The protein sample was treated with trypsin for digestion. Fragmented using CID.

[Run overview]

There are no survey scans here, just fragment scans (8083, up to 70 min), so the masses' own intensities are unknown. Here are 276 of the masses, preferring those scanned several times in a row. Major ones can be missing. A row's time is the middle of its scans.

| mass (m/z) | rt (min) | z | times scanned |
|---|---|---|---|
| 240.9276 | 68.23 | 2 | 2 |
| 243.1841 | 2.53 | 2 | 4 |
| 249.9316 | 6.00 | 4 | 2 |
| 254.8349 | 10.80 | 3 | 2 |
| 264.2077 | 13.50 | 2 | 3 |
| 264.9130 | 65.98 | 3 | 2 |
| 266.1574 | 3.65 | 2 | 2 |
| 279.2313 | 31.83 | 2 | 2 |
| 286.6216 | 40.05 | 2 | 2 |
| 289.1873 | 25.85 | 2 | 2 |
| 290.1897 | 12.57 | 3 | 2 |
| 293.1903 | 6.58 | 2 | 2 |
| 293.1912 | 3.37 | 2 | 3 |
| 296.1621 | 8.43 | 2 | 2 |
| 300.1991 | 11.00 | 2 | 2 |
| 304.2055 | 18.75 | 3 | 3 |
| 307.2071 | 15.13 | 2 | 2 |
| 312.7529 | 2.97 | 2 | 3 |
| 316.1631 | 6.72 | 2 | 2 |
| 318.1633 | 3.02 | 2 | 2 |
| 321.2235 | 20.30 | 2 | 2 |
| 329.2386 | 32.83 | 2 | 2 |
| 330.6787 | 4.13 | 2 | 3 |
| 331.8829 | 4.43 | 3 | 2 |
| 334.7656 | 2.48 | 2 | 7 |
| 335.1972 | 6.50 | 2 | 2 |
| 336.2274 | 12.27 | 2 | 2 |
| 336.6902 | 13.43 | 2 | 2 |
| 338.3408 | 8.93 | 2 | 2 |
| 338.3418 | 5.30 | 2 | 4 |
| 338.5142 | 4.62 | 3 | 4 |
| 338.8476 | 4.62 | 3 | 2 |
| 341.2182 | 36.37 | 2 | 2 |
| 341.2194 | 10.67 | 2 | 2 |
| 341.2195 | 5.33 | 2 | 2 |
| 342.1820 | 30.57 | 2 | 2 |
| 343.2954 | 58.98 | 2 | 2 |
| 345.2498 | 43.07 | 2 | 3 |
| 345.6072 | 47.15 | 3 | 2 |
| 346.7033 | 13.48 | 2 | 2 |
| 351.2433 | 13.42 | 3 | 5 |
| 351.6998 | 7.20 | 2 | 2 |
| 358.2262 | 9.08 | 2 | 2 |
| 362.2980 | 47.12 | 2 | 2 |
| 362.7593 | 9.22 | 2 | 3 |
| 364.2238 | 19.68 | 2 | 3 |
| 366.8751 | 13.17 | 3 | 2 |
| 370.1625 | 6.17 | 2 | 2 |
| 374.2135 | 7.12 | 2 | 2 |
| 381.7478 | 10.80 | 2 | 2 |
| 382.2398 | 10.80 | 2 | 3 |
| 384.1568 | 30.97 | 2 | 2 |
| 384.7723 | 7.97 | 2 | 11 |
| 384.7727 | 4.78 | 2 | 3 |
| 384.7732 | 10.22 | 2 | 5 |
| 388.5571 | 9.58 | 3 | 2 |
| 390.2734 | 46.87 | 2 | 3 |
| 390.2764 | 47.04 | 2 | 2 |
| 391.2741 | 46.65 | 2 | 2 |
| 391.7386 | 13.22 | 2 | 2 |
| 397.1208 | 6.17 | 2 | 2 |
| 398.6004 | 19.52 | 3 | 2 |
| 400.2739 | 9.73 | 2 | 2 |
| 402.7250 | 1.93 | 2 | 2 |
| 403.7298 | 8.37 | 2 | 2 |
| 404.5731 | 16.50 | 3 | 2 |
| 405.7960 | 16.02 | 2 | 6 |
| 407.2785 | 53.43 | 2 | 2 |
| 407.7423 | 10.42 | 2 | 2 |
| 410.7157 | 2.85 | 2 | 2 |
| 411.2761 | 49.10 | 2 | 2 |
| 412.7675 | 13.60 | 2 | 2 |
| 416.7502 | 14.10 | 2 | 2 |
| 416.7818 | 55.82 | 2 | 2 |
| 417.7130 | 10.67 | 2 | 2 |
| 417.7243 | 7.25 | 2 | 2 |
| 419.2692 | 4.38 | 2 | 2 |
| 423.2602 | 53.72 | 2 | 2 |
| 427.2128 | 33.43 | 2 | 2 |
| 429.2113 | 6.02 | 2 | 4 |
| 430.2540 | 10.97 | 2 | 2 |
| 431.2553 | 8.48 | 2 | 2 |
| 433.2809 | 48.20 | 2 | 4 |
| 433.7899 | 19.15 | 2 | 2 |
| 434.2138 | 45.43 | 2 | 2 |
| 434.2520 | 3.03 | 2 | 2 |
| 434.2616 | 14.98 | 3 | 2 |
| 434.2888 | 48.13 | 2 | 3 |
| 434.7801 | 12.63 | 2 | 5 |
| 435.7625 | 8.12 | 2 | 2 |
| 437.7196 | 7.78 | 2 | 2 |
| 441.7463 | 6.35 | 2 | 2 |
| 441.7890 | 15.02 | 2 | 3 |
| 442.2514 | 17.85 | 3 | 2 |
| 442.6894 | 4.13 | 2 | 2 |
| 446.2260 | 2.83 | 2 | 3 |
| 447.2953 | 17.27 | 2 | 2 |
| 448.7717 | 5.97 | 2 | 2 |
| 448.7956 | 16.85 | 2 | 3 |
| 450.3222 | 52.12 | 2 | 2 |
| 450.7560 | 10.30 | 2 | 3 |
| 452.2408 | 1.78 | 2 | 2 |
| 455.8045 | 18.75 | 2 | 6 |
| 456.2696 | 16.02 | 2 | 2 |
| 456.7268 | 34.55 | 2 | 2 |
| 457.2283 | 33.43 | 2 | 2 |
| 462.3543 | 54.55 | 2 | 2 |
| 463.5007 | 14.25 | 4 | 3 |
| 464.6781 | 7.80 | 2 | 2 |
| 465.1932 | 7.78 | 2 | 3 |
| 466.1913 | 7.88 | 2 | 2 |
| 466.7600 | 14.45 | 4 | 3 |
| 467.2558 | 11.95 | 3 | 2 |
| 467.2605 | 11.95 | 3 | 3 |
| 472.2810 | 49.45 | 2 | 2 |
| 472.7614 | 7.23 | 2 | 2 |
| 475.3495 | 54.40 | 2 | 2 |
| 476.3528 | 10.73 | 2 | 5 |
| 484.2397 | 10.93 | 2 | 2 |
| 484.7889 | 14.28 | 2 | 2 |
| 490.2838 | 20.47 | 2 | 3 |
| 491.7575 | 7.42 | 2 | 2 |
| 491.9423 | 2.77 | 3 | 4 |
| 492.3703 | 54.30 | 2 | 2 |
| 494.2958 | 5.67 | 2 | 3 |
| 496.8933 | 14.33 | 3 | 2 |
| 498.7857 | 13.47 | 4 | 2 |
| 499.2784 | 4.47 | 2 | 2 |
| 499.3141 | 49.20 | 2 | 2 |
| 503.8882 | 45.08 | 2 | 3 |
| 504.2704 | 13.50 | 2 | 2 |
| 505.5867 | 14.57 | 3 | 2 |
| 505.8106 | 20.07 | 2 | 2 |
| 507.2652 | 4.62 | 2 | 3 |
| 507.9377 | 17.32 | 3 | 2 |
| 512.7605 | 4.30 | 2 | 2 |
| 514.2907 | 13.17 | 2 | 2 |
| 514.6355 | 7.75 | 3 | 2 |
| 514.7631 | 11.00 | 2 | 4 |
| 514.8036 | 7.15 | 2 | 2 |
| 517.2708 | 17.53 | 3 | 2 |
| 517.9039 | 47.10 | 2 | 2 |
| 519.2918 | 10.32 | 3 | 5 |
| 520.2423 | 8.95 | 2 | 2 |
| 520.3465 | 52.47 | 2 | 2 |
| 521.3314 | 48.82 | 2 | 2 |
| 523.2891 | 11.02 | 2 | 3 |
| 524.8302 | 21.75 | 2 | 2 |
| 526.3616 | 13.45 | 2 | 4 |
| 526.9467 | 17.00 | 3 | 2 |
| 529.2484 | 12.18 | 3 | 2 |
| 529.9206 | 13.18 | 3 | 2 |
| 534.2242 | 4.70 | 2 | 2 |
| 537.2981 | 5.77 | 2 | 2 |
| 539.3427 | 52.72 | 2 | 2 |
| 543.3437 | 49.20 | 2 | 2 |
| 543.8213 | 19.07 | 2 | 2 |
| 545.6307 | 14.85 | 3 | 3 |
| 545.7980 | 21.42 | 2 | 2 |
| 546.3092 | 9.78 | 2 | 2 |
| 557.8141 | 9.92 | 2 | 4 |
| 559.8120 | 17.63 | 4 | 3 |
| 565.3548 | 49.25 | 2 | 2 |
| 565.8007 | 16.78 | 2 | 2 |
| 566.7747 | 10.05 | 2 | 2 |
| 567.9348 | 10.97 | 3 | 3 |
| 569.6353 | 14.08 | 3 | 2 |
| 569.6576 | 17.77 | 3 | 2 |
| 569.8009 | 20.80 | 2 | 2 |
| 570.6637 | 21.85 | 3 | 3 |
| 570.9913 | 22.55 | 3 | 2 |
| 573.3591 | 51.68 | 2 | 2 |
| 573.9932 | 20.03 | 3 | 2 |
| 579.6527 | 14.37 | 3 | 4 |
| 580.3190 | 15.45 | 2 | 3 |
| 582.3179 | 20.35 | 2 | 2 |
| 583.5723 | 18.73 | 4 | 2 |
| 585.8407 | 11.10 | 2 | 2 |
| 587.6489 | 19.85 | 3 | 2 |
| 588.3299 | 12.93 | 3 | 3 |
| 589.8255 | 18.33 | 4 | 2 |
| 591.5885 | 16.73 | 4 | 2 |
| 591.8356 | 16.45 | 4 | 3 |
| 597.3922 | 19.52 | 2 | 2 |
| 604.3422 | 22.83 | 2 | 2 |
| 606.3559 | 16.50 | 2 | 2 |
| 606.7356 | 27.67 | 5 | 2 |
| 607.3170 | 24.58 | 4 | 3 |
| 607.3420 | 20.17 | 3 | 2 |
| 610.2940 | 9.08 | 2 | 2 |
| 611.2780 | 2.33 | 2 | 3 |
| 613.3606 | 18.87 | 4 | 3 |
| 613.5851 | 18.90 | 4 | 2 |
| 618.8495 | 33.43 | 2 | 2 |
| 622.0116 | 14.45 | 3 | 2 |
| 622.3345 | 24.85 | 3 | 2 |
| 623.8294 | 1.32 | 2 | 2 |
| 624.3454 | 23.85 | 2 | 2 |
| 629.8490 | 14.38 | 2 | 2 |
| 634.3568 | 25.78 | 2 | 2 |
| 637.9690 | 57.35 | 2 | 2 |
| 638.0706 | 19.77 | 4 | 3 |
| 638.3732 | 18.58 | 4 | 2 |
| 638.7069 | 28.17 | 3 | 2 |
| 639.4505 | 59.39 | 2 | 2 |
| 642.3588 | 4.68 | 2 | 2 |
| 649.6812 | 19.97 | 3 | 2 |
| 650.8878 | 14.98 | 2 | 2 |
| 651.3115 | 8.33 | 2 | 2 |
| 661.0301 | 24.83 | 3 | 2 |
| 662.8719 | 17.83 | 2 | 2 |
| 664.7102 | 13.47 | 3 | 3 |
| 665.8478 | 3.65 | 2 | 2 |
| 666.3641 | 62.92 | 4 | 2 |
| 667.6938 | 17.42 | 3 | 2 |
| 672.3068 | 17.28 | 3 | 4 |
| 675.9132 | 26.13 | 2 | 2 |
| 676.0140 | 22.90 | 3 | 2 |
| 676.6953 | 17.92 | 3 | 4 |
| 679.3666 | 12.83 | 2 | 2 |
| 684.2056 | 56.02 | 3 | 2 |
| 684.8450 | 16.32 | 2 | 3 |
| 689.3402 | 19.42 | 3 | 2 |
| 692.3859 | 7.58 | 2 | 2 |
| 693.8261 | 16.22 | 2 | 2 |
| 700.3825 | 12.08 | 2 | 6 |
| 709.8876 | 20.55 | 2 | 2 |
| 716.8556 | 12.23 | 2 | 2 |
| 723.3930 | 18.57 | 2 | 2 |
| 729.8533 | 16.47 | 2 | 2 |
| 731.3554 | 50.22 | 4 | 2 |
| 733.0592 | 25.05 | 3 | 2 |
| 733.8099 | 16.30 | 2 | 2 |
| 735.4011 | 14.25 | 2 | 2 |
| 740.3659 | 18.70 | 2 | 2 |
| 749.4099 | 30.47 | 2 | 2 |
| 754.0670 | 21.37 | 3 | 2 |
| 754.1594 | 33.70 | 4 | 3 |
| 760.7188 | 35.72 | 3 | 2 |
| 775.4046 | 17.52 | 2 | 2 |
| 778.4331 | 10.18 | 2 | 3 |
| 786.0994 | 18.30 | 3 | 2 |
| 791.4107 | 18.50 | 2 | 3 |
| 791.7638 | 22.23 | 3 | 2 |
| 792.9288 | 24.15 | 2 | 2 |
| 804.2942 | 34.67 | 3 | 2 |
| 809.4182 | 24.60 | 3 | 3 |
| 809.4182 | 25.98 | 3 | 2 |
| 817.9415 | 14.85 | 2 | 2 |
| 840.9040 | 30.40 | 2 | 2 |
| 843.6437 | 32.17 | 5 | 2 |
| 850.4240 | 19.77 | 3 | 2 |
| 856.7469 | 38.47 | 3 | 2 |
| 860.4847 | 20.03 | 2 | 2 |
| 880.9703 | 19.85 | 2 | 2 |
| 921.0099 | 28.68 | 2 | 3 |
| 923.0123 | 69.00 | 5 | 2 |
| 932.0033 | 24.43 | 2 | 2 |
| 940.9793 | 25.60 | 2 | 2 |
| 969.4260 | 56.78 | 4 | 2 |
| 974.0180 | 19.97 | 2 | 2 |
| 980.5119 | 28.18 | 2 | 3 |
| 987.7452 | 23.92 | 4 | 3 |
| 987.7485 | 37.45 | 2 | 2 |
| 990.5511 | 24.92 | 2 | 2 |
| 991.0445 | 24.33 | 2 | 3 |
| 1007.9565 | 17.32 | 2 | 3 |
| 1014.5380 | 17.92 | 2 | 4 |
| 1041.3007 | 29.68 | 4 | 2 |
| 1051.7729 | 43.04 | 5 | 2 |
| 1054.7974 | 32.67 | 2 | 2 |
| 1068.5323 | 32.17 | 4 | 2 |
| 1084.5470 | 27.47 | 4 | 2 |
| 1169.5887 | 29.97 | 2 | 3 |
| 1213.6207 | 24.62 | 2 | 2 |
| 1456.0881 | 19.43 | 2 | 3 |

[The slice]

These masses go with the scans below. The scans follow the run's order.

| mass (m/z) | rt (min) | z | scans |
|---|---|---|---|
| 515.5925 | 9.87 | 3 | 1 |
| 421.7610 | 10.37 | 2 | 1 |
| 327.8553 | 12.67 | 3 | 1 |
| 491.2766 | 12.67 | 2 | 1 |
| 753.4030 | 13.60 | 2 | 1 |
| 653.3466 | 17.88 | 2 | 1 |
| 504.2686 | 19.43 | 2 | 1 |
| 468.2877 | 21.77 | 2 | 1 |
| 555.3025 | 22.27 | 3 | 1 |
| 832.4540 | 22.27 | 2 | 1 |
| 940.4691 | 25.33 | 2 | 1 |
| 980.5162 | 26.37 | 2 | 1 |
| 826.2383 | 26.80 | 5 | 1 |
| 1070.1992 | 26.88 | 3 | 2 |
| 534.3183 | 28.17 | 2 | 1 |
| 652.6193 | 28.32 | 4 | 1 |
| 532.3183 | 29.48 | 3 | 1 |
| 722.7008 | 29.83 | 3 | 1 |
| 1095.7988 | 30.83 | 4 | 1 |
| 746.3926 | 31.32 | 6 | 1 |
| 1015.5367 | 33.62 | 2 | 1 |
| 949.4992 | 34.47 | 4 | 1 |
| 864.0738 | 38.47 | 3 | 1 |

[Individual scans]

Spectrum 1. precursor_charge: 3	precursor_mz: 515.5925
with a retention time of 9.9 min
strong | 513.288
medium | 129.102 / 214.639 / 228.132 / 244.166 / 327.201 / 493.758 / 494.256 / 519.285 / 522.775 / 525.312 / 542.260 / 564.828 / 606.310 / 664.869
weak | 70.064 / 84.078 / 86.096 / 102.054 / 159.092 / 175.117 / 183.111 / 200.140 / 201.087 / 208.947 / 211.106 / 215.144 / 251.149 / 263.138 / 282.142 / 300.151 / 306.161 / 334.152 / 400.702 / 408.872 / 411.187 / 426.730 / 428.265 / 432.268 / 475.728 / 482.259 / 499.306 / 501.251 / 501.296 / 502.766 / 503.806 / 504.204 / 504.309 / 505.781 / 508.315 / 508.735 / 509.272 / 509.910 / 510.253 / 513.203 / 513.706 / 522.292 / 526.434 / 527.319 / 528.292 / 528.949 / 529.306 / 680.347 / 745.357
Assignments: 175.117 (y1 +R), 428.265 (y3 +PR), 214.639 (y3^2+), 400.702 (y6^2+ +EQD), 542.260 (y9^2+ +PAD), 606.310 (y10^2+ +K), 334.152 (b2 +WF), 745.357 (b6), 306.161 (a2), 509.910 (p-17^3+), 70.064 (immonium P), 102.054 (immonium E), 159.092 (immonium W)
Best candidate: WFKPADEQDPRR (0.60); else another sequence or form (0.40)

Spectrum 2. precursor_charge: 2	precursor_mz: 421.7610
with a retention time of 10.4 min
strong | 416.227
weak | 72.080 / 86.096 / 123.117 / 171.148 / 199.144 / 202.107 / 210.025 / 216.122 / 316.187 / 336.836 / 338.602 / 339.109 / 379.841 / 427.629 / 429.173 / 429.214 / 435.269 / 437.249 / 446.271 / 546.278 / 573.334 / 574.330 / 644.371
Assignments: 573.334 (y5), 644.371 (y6 +A), 199.144 (b2 +VV), 171.148 (a2), 72.080 (immonium V), 86.096 (immonium L/I)
Best candidate: VVALTSPR (0.50); else another sequence or form (0.50)

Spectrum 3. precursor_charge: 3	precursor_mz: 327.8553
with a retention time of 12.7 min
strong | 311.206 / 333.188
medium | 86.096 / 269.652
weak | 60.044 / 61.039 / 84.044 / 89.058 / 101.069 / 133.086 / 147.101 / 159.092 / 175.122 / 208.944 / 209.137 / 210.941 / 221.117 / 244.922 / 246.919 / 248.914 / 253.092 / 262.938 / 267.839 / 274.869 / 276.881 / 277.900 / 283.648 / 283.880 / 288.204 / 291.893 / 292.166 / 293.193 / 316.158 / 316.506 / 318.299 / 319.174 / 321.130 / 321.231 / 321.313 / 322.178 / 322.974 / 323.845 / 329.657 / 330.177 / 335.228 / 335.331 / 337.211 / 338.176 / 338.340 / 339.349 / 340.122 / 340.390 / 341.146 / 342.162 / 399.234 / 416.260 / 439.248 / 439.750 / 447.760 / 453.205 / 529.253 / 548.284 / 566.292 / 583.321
Assignments: 175.122 (y1 +R), 288.204 (y2 +I), 416.260 (y3 +Q), 447.760 (y7^2+), 340.122 (b3 +SDH), 453.205 (b4 +L), 566.292 (b5 +L), 283.648 (b5^2+), 399.234 (y3-17), 439.248 (y7-17^2+), 548.284 (b5-18), 60.044 (a1), 322.178 (p-17^3+), 84.044 (immonium Q-17), 86.096 (immonium L/I), 101.069 (immonium Q), 439.750 (y7-17^2+ isotope)
Best candidate: SDHLLQIR (0.98)

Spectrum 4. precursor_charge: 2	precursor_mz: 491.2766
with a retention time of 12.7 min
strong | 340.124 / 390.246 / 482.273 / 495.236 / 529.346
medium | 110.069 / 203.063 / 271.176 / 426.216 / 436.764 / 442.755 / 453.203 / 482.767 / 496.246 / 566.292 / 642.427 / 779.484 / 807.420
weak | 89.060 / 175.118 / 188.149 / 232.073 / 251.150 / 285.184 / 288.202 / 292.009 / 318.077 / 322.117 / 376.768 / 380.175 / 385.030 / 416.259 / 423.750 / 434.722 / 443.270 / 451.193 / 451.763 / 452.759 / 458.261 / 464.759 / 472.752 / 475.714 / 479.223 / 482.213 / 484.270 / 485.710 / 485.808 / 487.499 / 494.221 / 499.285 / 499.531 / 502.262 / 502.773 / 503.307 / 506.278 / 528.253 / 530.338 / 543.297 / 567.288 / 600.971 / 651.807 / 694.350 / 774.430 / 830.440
Same neutral mass as scan 3, in a different charge state and at about the same time. Shared peaks include that scan's b3, b4, b5, y1, y2 and y3.
Assignments: 175.118 (y1 +R), 288.202 (y2 +I), 416.259 (y3 +Q), 529.346 (y4 +L), 642.427 (y5 +L), 779.484 (y6 +H), 390.246 (y6^2+), 203.063 (b2 +SD), 340.124 (b3 +H), 453.203 (b4 +L), 566.292 (b5 +L), 694.350 (b6 +Q), 271.176 (y2-17), 322.117 (b3-18), 482.273 (p-18^2+), 482.767 (p-17^2+), 251.150 (int(HL)), 110.069 (immonium H)
Best candidate: SDHLLQIR (0.99)

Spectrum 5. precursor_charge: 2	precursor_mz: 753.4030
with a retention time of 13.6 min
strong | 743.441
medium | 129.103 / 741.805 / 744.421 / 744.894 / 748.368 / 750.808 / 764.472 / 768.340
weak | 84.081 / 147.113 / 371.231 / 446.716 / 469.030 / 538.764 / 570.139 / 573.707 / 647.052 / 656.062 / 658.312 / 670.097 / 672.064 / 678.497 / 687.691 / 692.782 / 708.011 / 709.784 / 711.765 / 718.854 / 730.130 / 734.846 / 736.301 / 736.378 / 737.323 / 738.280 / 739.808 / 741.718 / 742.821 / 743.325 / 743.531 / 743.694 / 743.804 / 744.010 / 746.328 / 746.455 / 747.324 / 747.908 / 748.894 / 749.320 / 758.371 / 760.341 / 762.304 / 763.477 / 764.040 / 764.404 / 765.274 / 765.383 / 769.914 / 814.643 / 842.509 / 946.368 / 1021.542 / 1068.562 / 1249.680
Assignments: 147.113 (y1 +K), 371.231 (b3 +EKL), 1068.562 (b10), 129.103 (y1-18), 744.894 (p-17^2+), 84.081 (immonium K-17)
Best candidate: EKLDQVANAVYQK (0.90)

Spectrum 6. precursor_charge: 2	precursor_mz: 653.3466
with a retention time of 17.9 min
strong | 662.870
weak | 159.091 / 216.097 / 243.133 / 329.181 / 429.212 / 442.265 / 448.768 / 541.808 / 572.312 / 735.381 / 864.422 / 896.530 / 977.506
Assignments: 735.381 (y6), 864.422 (y7 +E), 977.506 (y8 +L), 216.097 (b2 +SQ), 329.181 (b3 +L), 442.265 (b4 +L)
Best candidate: SQLLESTMQIR (0.90)

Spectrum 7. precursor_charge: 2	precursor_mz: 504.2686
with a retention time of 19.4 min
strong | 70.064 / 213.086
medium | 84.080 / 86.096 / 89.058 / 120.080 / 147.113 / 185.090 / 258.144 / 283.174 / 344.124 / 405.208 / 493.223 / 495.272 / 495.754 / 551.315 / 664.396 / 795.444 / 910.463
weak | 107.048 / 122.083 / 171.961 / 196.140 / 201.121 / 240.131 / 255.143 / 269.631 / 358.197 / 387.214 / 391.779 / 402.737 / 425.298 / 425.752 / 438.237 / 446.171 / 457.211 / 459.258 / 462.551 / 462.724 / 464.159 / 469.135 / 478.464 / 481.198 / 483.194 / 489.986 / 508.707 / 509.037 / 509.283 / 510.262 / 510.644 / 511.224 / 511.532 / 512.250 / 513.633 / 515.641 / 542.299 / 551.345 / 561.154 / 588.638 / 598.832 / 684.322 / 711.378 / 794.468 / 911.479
Assignments: 147.113 (y1 +K), 438.237 (y3 +YQ), 551.315 (y4 +L), 664.396 (y5 +I), 795.444 (y6 +M), 910.463 (y7 +D), 213.086 (b2 +PD), 344.124 (b3 +M), 457.211 (b4 +I), 258.144 (y2-17), 185.090 (a2), 495.754 (p-17^2+), 405.208 (int(LYQ)), 70.064 (immonium P), 84.080 (immonium K-17), 86.096 (immonium L/I)
Best candidate: PDMILYQK (0.99)

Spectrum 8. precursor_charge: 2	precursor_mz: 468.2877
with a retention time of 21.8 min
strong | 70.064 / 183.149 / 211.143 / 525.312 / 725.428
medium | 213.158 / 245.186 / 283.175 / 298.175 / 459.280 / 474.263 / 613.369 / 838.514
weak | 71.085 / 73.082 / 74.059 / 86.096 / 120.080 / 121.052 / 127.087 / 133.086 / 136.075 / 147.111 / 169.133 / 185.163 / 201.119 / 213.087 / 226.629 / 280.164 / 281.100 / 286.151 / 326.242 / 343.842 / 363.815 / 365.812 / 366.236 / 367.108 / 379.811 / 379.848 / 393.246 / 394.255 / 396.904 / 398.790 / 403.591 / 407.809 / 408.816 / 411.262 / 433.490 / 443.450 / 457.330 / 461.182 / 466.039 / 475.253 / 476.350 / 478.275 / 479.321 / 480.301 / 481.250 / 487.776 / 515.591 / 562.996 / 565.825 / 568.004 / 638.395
Assignments: 525.312 (y5), 638.395 (y6 +L), 725.428 (y7 +S), 838.514 (y8 +L), 211.143 (b2 +PL), 298.175 (b3 +S), 411.262 (b4 +L), 280.164 (b3-18), 393.246 (b4-18), 183.149 (a2), 459.280 (p-18^2+), 70.064 (immonium P), 86.096 (immonium L/I)
Best candidate: PLSLPVGPR (0.98)

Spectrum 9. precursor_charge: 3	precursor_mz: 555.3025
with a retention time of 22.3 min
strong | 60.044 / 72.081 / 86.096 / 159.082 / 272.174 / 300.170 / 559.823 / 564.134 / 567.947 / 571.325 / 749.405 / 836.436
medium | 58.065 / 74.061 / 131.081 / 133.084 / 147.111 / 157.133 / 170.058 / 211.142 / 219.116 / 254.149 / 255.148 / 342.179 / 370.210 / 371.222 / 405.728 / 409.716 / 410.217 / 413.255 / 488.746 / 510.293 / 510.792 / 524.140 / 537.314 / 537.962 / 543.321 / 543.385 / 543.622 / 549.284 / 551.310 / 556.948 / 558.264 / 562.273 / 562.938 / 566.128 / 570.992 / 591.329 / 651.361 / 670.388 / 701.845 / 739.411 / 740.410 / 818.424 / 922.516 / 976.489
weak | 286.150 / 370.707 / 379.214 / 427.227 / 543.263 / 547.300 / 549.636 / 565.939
Assignments: 147.111 (y1 +K), 74.061 (y1^2+), 591.329 (y5), 749.405 (y7 +GT), 836.436 (y8 +S), 547.300 (y11^2+ +VSA), 739.411 (y15^2+), 300.170 (b2 +WL), 413.255 (b3 +L), 571.325 (b5 +SA), 670.388 (b6 +V), 818.424 (y8-18), 409.716 (y8-18^2+), 976.489 (y10-18), 488.746 (y10-18^2+), 272.174 (a2), 60.044 (immonium S), 72.081 (immonium V), 86.096 (immonium L/I)
Best candidate: WLLSAVSASGTTETLK (0.99)

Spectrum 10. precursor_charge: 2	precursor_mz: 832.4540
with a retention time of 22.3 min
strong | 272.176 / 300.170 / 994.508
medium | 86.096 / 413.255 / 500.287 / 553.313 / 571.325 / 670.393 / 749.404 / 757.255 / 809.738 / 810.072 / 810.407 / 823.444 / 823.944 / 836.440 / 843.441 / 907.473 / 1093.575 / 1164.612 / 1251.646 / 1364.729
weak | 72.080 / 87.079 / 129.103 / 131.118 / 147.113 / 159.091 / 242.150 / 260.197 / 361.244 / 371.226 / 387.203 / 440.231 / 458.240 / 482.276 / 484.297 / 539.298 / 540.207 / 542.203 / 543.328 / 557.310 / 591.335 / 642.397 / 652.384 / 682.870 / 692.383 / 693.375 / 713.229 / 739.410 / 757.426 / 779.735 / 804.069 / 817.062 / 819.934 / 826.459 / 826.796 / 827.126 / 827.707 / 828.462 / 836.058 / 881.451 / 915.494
The same neutral mass as scan 9, at another charge and at about the same time. Shared peaks include scan 9's b3, b5, b6, y1, y5, y7, y8 and y15^2+.
Assignments: 147.113 (y1 +K), 260.197 (y2 +L), 361.244 (y3 +T), 591.335 (y5 +TE), 692.383 (y6 +T), 749.404 (y7 +G), 836.440 (y8 +S), 907.473 (y9 +A), 994.508 (y10 +S), 1093.575 (y11 +V), 1164.612 (y12 +A), 1251.646 (y13 +S), 1364.729 (y14 +L), 682.870 (y14^2+), 739.410 (y15^2+ +L), 300.170 (b2 +WL), 413.255 (b3 +L), 500.287 (b4 +S), 571.325 (b5 +A), 670.393 (b6 +V), 757.426 (b7 +S), 828.462 (b8 +A), 915.494 (b9 +S), 129.103 (y1-18), 482.276 (b4-18), 553.313 (b5-18), 652.384 (b6-18), 272.176 (a2), 543.328 (a5), 642.397 (a6), 823.444 (p-18^2+), 823.944 (p-17^2+), 371.226 (int(LSAV)), 72.080 (immonium V), 86.096 (immonium L/I), 159.091 (immonium W)
Best candidate: WLLSAVSASGTTETLK (0.99)

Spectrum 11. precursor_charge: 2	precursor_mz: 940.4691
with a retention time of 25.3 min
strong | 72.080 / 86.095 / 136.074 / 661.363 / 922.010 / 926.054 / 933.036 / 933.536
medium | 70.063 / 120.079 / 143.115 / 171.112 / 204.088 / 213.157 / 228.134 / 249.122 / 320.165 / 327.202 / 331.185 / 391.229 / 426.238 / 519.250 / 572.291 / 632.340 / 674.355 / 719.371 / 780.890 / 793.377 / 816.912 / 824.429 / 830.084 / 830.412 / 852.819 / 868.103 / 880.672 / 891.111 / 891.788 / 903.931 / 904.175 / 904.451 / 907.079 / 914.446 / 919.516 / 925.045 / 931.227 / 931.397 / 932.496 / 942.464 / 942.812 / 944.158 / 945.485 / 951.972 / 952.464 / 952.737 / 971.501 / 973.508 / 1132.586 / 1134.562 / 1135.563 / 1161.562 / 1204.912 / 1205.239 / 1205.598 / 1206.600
Assignments: 320.165 (y3 +AVM), 674.355 (y7), 1161.562 (y11), 228.134 (b2 +QV), 519.250 (b4 +YQ), 632.340 (b5 +I), 719.371 (b6 +S), 945.485 (b8-18), 327.202 (int(GVAV)), 426.238 (int(QISP)), 70.063 (immonium P), 72.080 (immonium V), 86.095 (immonium L/I), 120.079 (immonium F), 136.074 (immonium Y)
Best candidate: QVYQISPFNEPTGVAVM (0.75); else another sequence or form (0.25)

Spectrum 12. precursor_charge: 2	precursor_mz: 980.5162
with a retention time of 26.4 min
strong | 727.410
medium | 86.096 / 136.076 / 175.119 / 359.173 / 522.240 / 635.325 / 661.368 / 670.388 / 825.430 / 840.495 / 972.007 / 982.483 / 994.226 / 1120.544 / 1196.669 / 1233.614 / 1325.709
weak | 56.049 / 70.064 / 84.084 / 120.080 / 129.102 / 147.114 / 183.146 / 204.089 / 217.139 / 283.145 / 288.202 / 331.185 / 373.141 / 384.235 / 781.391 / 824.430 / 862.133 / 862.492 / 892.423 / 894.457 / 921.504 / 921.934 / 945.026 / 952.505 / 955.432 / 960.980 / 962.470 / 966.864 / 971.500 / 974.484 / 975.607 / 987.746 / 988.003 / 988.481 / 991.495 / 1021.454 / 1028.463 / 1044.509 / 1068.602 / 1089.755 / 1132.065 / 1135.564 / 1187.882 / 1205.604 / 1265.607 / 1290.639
Assignments: 175.119 (y1 +R), 288.202 (y2 +I), 670.388 (y6), 727.410 (y7 +G), 840.495 (y8 +I), 1068.602 (y10 +EV), 1196.669 (y11 +Q), 1325.709 (y12 +E), 359.173 (b3 +MLN), 522.240 (b4 +Y), 635.325 (b5 +I), 892.423 (b7 +EQ), 1021.454 (b8 +E), 1120.544 (b9 +V), 1233.614 (b10 +I), 1290.639 (b11 +G), 217.139 (a2), 331.185 (a3), 971.500 (p-18^2+), 972.007 (p-17^2+), 70.064 (immonium P), 86.096 (immonium L/I), 136.076 (immonium Y)
Best candidate: MLNYIEQEVIGPDGLIR (0.99)

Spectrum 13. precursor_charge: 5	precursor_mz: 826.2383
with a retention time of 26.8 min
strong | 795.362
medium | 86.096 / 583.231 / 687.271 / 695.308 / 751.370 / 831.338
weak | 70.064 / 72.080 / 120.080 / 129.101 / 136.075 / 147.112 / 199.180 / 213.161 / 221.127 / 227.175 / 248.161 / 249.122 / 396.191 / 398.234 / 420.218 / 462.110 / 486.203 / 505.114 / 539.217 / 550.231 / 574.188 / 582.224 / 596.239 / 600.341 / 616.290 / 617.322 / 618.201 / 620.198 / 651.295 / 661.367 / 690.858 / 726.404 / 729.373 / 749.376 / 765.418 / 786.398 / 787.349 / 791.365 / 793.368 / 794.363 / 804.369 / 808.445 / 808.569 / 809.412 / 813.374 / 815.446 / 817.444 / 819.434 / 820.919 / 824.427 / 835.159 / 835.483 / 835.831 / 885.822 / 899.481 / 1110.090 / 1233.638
Assignments: 147.112 (y1 +K), 600.341 (y11^2+), 885.822 (y25^3+), 616.290 (b5), 729.373 (b6 +I), 786.398 (b7 +G), 899.481 (b8 +I), 129.101 (y1-18), 70.064 (immonium P), 72.080 (immonium V), 86.096 (immonium L/I), 120.080 (immonium F)
Best candidate: HMTFVIGINTNMIQAGLEAHTKVNAHVPVNVVATIQMK (0.60); else another sequence or form (0.40)

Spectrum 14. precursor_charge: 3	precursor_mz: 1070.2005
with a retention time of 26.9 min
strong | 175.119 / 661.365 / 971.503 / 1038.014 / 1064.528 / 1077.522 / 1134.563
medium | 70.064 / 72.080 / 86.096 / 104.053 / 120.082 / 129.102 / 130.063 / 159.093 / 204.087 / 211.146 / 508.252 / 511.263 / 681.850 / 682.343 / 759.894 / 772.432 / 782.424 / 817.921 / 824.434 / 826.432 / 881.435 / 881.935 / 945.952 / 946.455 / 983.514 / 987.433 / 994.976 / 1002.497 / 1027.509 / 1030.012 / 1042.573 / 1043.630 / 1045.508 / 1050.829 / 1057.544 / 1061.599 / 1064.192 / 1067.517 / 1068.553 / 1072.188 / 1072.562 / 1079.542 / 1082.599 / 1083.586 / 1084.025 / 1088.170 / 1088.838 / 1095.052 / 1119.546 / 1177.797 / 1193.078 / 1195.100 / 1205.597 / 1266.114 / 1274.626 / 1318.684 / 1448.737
Assignments: 175.119 (y1 +R), 661.365 (y5), 824.434 (y6 +Y), 971.503 (y7 +F), 1134.563 (y8 +Y), 1205.597 (y9 +A), 1318.684 (y10 +L), 508.252 (b5), 511.263 (b9^2+), 681.850 (b12^2+ +PMI), 759.894 (b14^2+ +GV), 881.435 (b16^2+ +N(deam)Q), 945.952 (b17^2+ +E), 1002.497 (b18^2+ +L), 1038.014 (b19^2+ +A), 1119.546 (b20^2+ +Y), 1193.078 (b21^2+ +F), 1274.626 (b22^2+ +Y), 1266.114 (b22-17^2+), 1064.192 (p-18^3+), 1064.528 (p-17^3+), 70.064 (immonium P), 72.080 (immonium V), 86.096 (immonium L/I), 104.053 (immonium M), 120.082 (immonium F), 881.935 (b16^2+ isotope), 946.455 (b17^2+ isotope)
Best candidate: EGIHAQQKEPMIGVN(deam)QELAYFYPELFR (0.70); else EGIHAQQKEPMIGVNQ(deam)ELAYFYPELFR (0.20)

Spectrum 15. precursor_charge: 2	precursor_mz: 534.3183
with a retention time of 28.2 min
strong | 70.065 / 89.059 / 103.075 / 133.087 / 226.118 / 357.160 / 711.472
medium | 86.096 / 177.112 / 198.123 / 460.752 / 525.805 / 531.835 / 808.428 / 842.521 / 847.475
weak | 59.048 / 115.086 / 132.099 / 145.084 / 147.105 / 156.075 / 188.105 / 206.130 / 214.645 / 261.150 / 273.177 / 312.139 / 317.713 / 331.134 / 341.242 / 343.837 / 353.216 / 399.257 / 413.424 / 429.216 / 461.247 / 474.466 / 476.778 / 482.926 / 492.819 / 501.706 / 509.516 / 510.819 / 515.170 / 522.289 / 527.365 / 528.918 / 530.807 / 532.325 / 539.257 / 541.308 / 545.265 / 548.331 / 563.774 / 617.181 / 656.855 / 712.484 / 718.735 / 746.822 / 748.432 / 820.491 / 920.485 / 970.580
Assignments: 711.472 (y6), 842.521 (y7 +M), 970.580 (y8 +Q), 226.118 (b2 +PQ), 357.160 (b3 +M), 808.428 (b7), 198.123 (a2), 525.805 (p-17^2+), 70.065 (immonium P), 86.096 (immonium L/I)
Best candidate: PQMPLQLIK (0.90)

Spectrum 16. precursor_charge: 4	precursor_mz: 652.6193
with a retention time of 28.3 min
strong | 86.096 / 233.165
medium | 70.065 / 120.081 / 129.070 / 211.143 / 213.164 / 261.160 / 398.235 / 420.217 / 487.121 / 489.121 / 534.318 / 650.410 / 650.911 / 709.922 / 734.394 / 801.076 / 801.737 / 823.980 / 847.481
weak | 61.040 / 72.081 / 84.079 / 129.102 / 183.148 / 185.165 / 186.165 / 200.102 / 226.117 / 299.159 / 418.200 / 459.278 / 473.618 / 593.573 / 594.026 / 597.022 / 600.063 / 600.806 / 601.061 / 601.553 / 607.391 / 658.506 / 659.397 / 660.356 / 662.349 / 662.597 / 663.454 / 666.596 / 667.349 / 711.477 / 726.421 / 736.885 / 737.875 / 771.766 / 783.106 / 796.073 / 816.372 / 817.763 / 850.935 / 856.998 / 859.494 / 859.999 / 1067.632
Assignments: 709.922 (y13^2+), 473.618 (y13^3+), 823.980 (y15^2+ +DI), 859.494 (y16^2+ +A), 597.022 (y17^3+ +A), 783.106 (y23^3+), 261.160 (b2 +FL), 129.102 (y1-18), 1067.632 (y10-18), 233.165 (a2), 70.065 (immonium P), 72.081 (immonium V), 86.096 (immonium L/I), 120.081 (immonium F), 859.999 (y16^2+ isotope)
Best candidate: FLPISSSSAADIPVHIQIDAITALK (0.60); else another sequence or form (0.40)

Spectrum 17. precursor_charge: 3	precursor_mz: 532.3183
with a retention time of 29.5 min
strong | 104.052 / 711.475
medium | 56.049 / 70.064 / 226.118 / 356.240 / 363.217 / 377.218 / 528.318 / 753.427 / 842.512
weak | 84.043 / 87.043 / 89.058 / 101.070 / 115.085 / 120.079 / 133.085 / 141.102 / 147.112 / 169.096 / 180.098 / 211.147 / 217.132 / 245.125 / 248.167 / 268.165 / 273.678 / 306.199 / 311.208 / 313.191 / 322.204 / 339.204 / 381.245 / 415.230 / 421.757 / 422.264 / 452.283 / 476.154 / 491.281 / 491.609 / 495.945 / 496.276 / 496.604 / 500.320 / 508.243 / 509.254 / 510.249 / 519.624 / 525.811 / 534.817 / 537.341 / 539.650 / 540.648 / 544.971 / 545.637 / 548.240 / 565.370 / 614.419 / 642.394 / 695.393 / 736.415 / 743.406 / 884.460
Against scan 15, this peptide measures about 527.31 Da heavier. Recurring here: scan 15's y6 and y7. Moved by the same mass: scan 15's b2 to 753.427 (b7 here), b3 to 884.460 (b8 here).
Assignments: 147.112 (y1 +K), 614.419 (y5), 711.475 (y6 +P), 356.240 (y6^2+), 842.512 (y7 +M), 421.757 (y7^2+), 245.125 (b2 +FP), 415.230 (b4 +AV), 528.318 (b5 +L), 753.427 (b7 +PQ), 884.460 (b8 +M), 525.811 (y9-17^2+), 217.132 (a2), 500.320 (a5), 141.102 (int(PA-28)), 169.096 (int(PA)), 226.118 (int(PQ)), 268.165 (int(PAV)), 381.245 (int(PAVL)), 452.283 (int(PLQL)), 565.370 (int(PLQLI)), 70.064 (immonium P), 84.043 (immonium Q-17), 101.070 (immonium Q), 104.052 (immonium M), 120.079 (immonium F)
Best candidate: FPAVLPQMPLQLIK (0.99)

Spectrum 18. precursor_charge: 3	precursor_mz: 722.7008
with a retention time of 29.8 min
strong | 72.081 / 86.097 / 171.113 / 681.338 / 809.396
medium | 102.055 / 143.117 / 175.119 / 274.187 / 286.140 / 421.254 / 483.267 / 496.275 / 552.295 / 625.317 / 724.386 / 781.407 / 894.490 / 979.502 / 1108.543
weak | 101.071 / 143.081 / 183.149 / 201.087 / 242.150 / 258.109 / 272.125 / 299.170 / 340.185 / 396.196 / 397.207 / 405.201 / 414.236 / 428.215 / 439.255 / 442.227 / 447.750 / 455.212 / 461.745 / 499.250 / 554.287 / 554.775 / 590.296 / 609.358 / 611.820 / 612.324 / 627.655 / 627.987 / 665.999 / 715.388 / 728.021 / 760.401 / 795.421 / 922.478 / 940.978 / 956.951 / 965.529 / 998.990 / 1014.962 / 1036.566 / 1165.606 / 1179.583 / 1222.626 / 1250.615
Assignments: nothing assigned
Best candidate: not identified

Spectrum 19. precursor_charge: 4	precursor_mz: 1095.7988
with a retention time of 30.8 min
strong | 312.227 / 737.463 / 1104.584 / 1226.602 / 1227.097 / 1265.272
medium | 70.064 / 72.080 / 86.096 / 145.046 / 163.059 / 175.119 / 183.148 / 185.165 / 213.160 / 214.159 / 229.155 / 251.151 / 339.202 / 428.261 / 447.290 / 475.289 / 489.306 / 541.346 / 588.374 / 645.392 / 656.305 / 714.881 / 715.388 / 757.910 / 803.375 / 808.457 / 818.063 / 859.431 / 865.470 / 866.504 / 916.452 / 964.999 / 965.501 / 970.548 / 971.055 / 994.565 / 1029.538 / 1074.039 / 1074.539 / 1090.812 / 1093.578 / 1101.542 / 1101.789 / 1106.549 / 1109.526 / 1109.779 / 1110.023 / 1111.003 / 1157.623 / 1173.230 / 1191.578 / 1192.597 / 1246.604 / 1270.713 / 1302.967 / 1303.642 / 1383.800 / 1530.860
Assignments: 175.119 (y1 +R), 1226.602 (y22^2+), 818.063 (y22^3+), 1191.578 (y32^3+), 213.160 (b2 +VL), 312.227 (b3 +V), 475.289 (b4 +Y), 588.374 (b5 +L), 645.392 (b6 +G), 808.457 (b7 +Y), 865.470 (b8 +G), 964.999 (b17^2+), 185.165 (a2), 339.202 (int(LQP)), 489.306 (int(LVYL)), 70.064 (immonium P), 72.080 (immonium V), 86.096 (immonium L/I), 965.501 (b17^2+ isotope), 1227.097 (y22^2+ isotope)
Best candidate: VLVYLGYGSLVNKYC(cam)AQPSFC(cam)PNELLQPLHDLAAEASSR (0.60); else another sequence or form (0.40)

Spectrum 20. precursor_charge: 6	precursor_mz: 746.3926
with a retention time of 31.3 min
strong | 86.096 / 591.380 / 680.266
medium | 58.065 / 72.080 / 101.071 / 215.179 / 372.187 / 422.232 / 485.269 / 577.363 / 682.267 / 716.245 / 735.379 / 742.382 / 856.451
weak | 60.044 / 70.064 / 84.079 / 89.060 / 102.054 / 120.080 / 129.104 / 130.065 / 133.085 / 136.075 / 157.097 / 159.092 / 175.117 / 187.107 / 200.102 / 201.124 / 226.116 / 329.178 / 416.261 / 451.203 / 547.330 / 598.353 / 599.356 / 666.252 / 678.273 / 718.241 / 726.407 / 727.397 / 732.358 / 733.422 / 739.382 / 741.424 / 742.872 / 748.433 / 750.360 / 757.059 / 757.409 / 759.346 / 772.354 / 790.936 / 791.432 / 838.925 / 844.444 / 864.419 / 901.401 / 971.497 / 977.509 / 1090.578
Assignments: 175.117 (y1 +R), 726.407 (y12^2+), 790.936 (y13^2+ +E), 856.451 (y14^2+ +M), 772.354 (b6), 901.401 (b7 +E), 101.071 (a1), 329.178 (int(LTN)), 60.044 (immonium S), 70.064 (immonium P), 72.080 (immonium V), 84.079 (immonium K-17), 86.096 (immonium L/I), 102.054 (immonium E), 159.092 (immonium W), 791.432 (y13^2+ isotope)
Best candidate: QELTNWEIAQTVLVALHSSSPTQEVMEEATLIVKKHC(cam)PR (0.60); else another sequence or form (0.40)

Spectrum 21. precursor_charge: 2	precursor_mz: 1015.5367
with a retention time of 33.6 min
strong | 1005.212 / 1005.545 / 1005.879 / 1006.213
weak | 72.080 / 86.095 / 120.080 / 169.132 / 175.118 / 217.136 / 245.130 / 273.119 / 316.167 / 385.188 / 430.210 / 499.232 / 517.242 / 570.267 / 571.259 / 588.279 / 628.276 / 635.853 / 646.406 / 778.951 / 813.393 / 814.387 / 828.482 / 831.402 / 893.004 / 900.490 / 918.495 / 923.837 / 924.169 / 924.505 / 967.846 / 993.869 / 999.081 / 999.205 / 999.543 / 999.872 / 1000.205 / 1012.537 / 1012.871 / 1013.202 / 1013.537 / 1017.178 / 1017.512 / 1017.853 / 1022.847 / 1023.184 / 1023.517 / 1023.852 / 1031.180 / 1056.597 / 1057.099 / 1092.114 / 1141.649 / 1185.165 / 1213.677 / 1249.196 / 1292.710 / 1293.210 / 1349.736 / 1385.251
Assignments: 245.130 (b2 +LM), 316.167 (b3 +A), 430.210 (b4 +N), 517.242 (b5 +S), 588.279 (b6 +A), 831.402 (b9 +GSV), 499.232 (b5-18), 570.267 (b6-18), 628.276 (b7-17), 813.393 (b9-18), 217.136 (a2), 72.080 (immonium V), 86.095 (immonium L/I)
Best candidate: LMANSAGSVADLVEVGIRVE (0.65); else another sequence or form (0.35)

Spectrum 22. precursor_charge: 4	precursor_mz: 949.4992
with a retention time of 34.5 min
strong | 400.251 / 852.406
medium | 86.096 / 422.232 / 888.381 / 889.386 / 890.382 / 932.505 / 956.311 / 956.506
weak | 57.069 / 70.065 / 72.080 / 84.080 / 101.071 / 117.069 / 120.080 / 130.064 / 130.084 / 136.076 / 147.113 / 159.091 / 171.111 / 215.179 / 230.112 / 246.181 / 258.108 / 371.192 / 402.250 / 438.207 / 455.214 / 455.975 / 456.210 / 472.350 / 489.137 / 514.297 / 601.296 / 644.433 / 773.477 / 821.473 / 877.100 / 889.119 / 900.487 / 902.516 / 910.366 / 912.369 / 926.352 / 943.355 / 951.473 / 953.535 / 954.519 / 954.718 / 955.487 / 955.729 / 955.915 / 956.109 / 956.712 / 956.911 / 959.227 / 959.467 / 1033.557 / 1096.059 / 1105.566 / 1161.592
Assignments: 147.113 (y1 +K), 246.181 (y2 +V), 472.350 (y4 +LI), 644.433 (y6 +AT), 773.477 (y7 +E), 902.516 (y8 +E), 1033.557 (y9 +M), 258.108 (b2 +QE), 371.192 (b3 +L), 130.084 (y1-17), 455.214 (b4-17), 1096.059 (b20-17^2+), 101.071 (a1), 230.112 (a2), 70.065 (immonium P), 72.080 (immonium V), 84.080 (immonium K-17), 86.096 (immonium L/I), 159.091 (immonium W)
Best candidate: QELTNWEIAQTVLVALHSSSPTQEVMEEATLIVK (0.90)

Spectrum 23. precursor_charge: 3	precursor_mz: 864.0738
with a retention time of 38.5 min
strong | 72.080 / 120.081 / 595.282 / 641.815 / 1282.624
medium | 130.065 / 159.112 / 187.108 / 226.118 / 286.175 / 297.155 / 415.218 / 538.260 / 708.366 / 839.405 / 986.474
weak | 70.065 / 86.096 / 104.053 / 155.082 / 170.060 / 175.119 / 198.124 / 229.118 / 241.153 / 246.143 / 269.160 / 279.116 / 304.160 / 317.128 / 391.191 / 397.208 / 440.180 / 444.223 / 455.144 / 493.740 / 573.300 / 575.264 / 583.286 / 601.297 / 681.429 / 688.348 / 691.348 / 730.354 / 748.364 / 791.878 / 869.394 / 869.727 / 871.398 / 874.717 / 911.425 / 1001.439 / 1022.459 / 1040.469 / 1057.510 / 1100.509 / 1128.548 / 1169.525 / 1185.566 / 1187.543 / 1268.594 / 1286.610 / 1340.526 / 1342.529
Assignments: nothing assigned
Best candidate: unidentified

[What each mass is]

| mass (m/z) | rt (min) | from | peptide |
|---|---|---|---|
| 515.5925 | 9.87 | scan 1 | WFKPADEQDPRR (uncertain) |
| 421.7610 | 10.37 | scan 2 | VVALTSPR (only a guess) |
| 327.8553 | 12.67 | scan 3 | SDHLLQIR |
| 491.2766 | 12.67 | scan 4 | SDHLLQIR |
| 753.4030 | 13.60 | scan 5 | EKLDQVANAVYQK |
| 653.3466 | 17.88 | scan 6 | SQLLESTMQIR |
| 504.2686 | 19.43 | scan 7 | PDMILYQK |
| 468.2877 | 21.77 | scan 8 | PLSLPVGPR |
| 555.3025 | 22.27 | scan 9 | WLLSAVSASGTTETLK |
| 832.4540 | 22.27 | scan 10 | WLLSAVSASGTTETLK |
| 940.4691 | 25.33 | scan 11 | QVYQISPFNEPTGVAVM (uncertain) |
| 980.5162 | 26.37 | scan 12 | MLNYIEQEVIGPDGLIR |
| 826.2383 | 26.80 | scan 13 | HMTFVIGINTNMIQAGLEAHTKVNAHVPVNVVATIQMK (uncertain) |
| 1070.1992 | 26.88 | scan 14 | EGIHAQQKEPMIGVN(deam)QELAYFYPELFR (site uncertain) |
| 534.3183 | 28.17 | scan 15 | PQMPLQLIK |
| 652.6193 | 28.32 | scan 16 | FLPISSSSAADIPVHIQIDAITALK (uncertain) |
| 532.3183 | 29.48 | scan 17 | FPAVLPQMPLQLIK |
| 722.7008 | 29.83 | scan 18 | unknown |
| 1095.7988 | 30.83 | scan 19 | VLVYLGYGSLVNKYC(cam)AQPSFC(cam)PNELLQPLHDLAAEASSR (uncertain) |
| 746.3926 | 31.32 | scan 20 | QELTNWEIAQTVLVALHSSSPTQEVMEEATLIVKKHC(cam)PR (uncertain) |
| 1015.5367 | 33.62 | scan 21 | LMANSAGSVADLVEVGIRVE (uncertain) |
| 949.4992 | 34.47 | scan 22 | QELTNWEIAQTVLVALHSSSPTQEVMEEATLIVK |
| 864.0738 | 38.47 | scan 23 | unknown |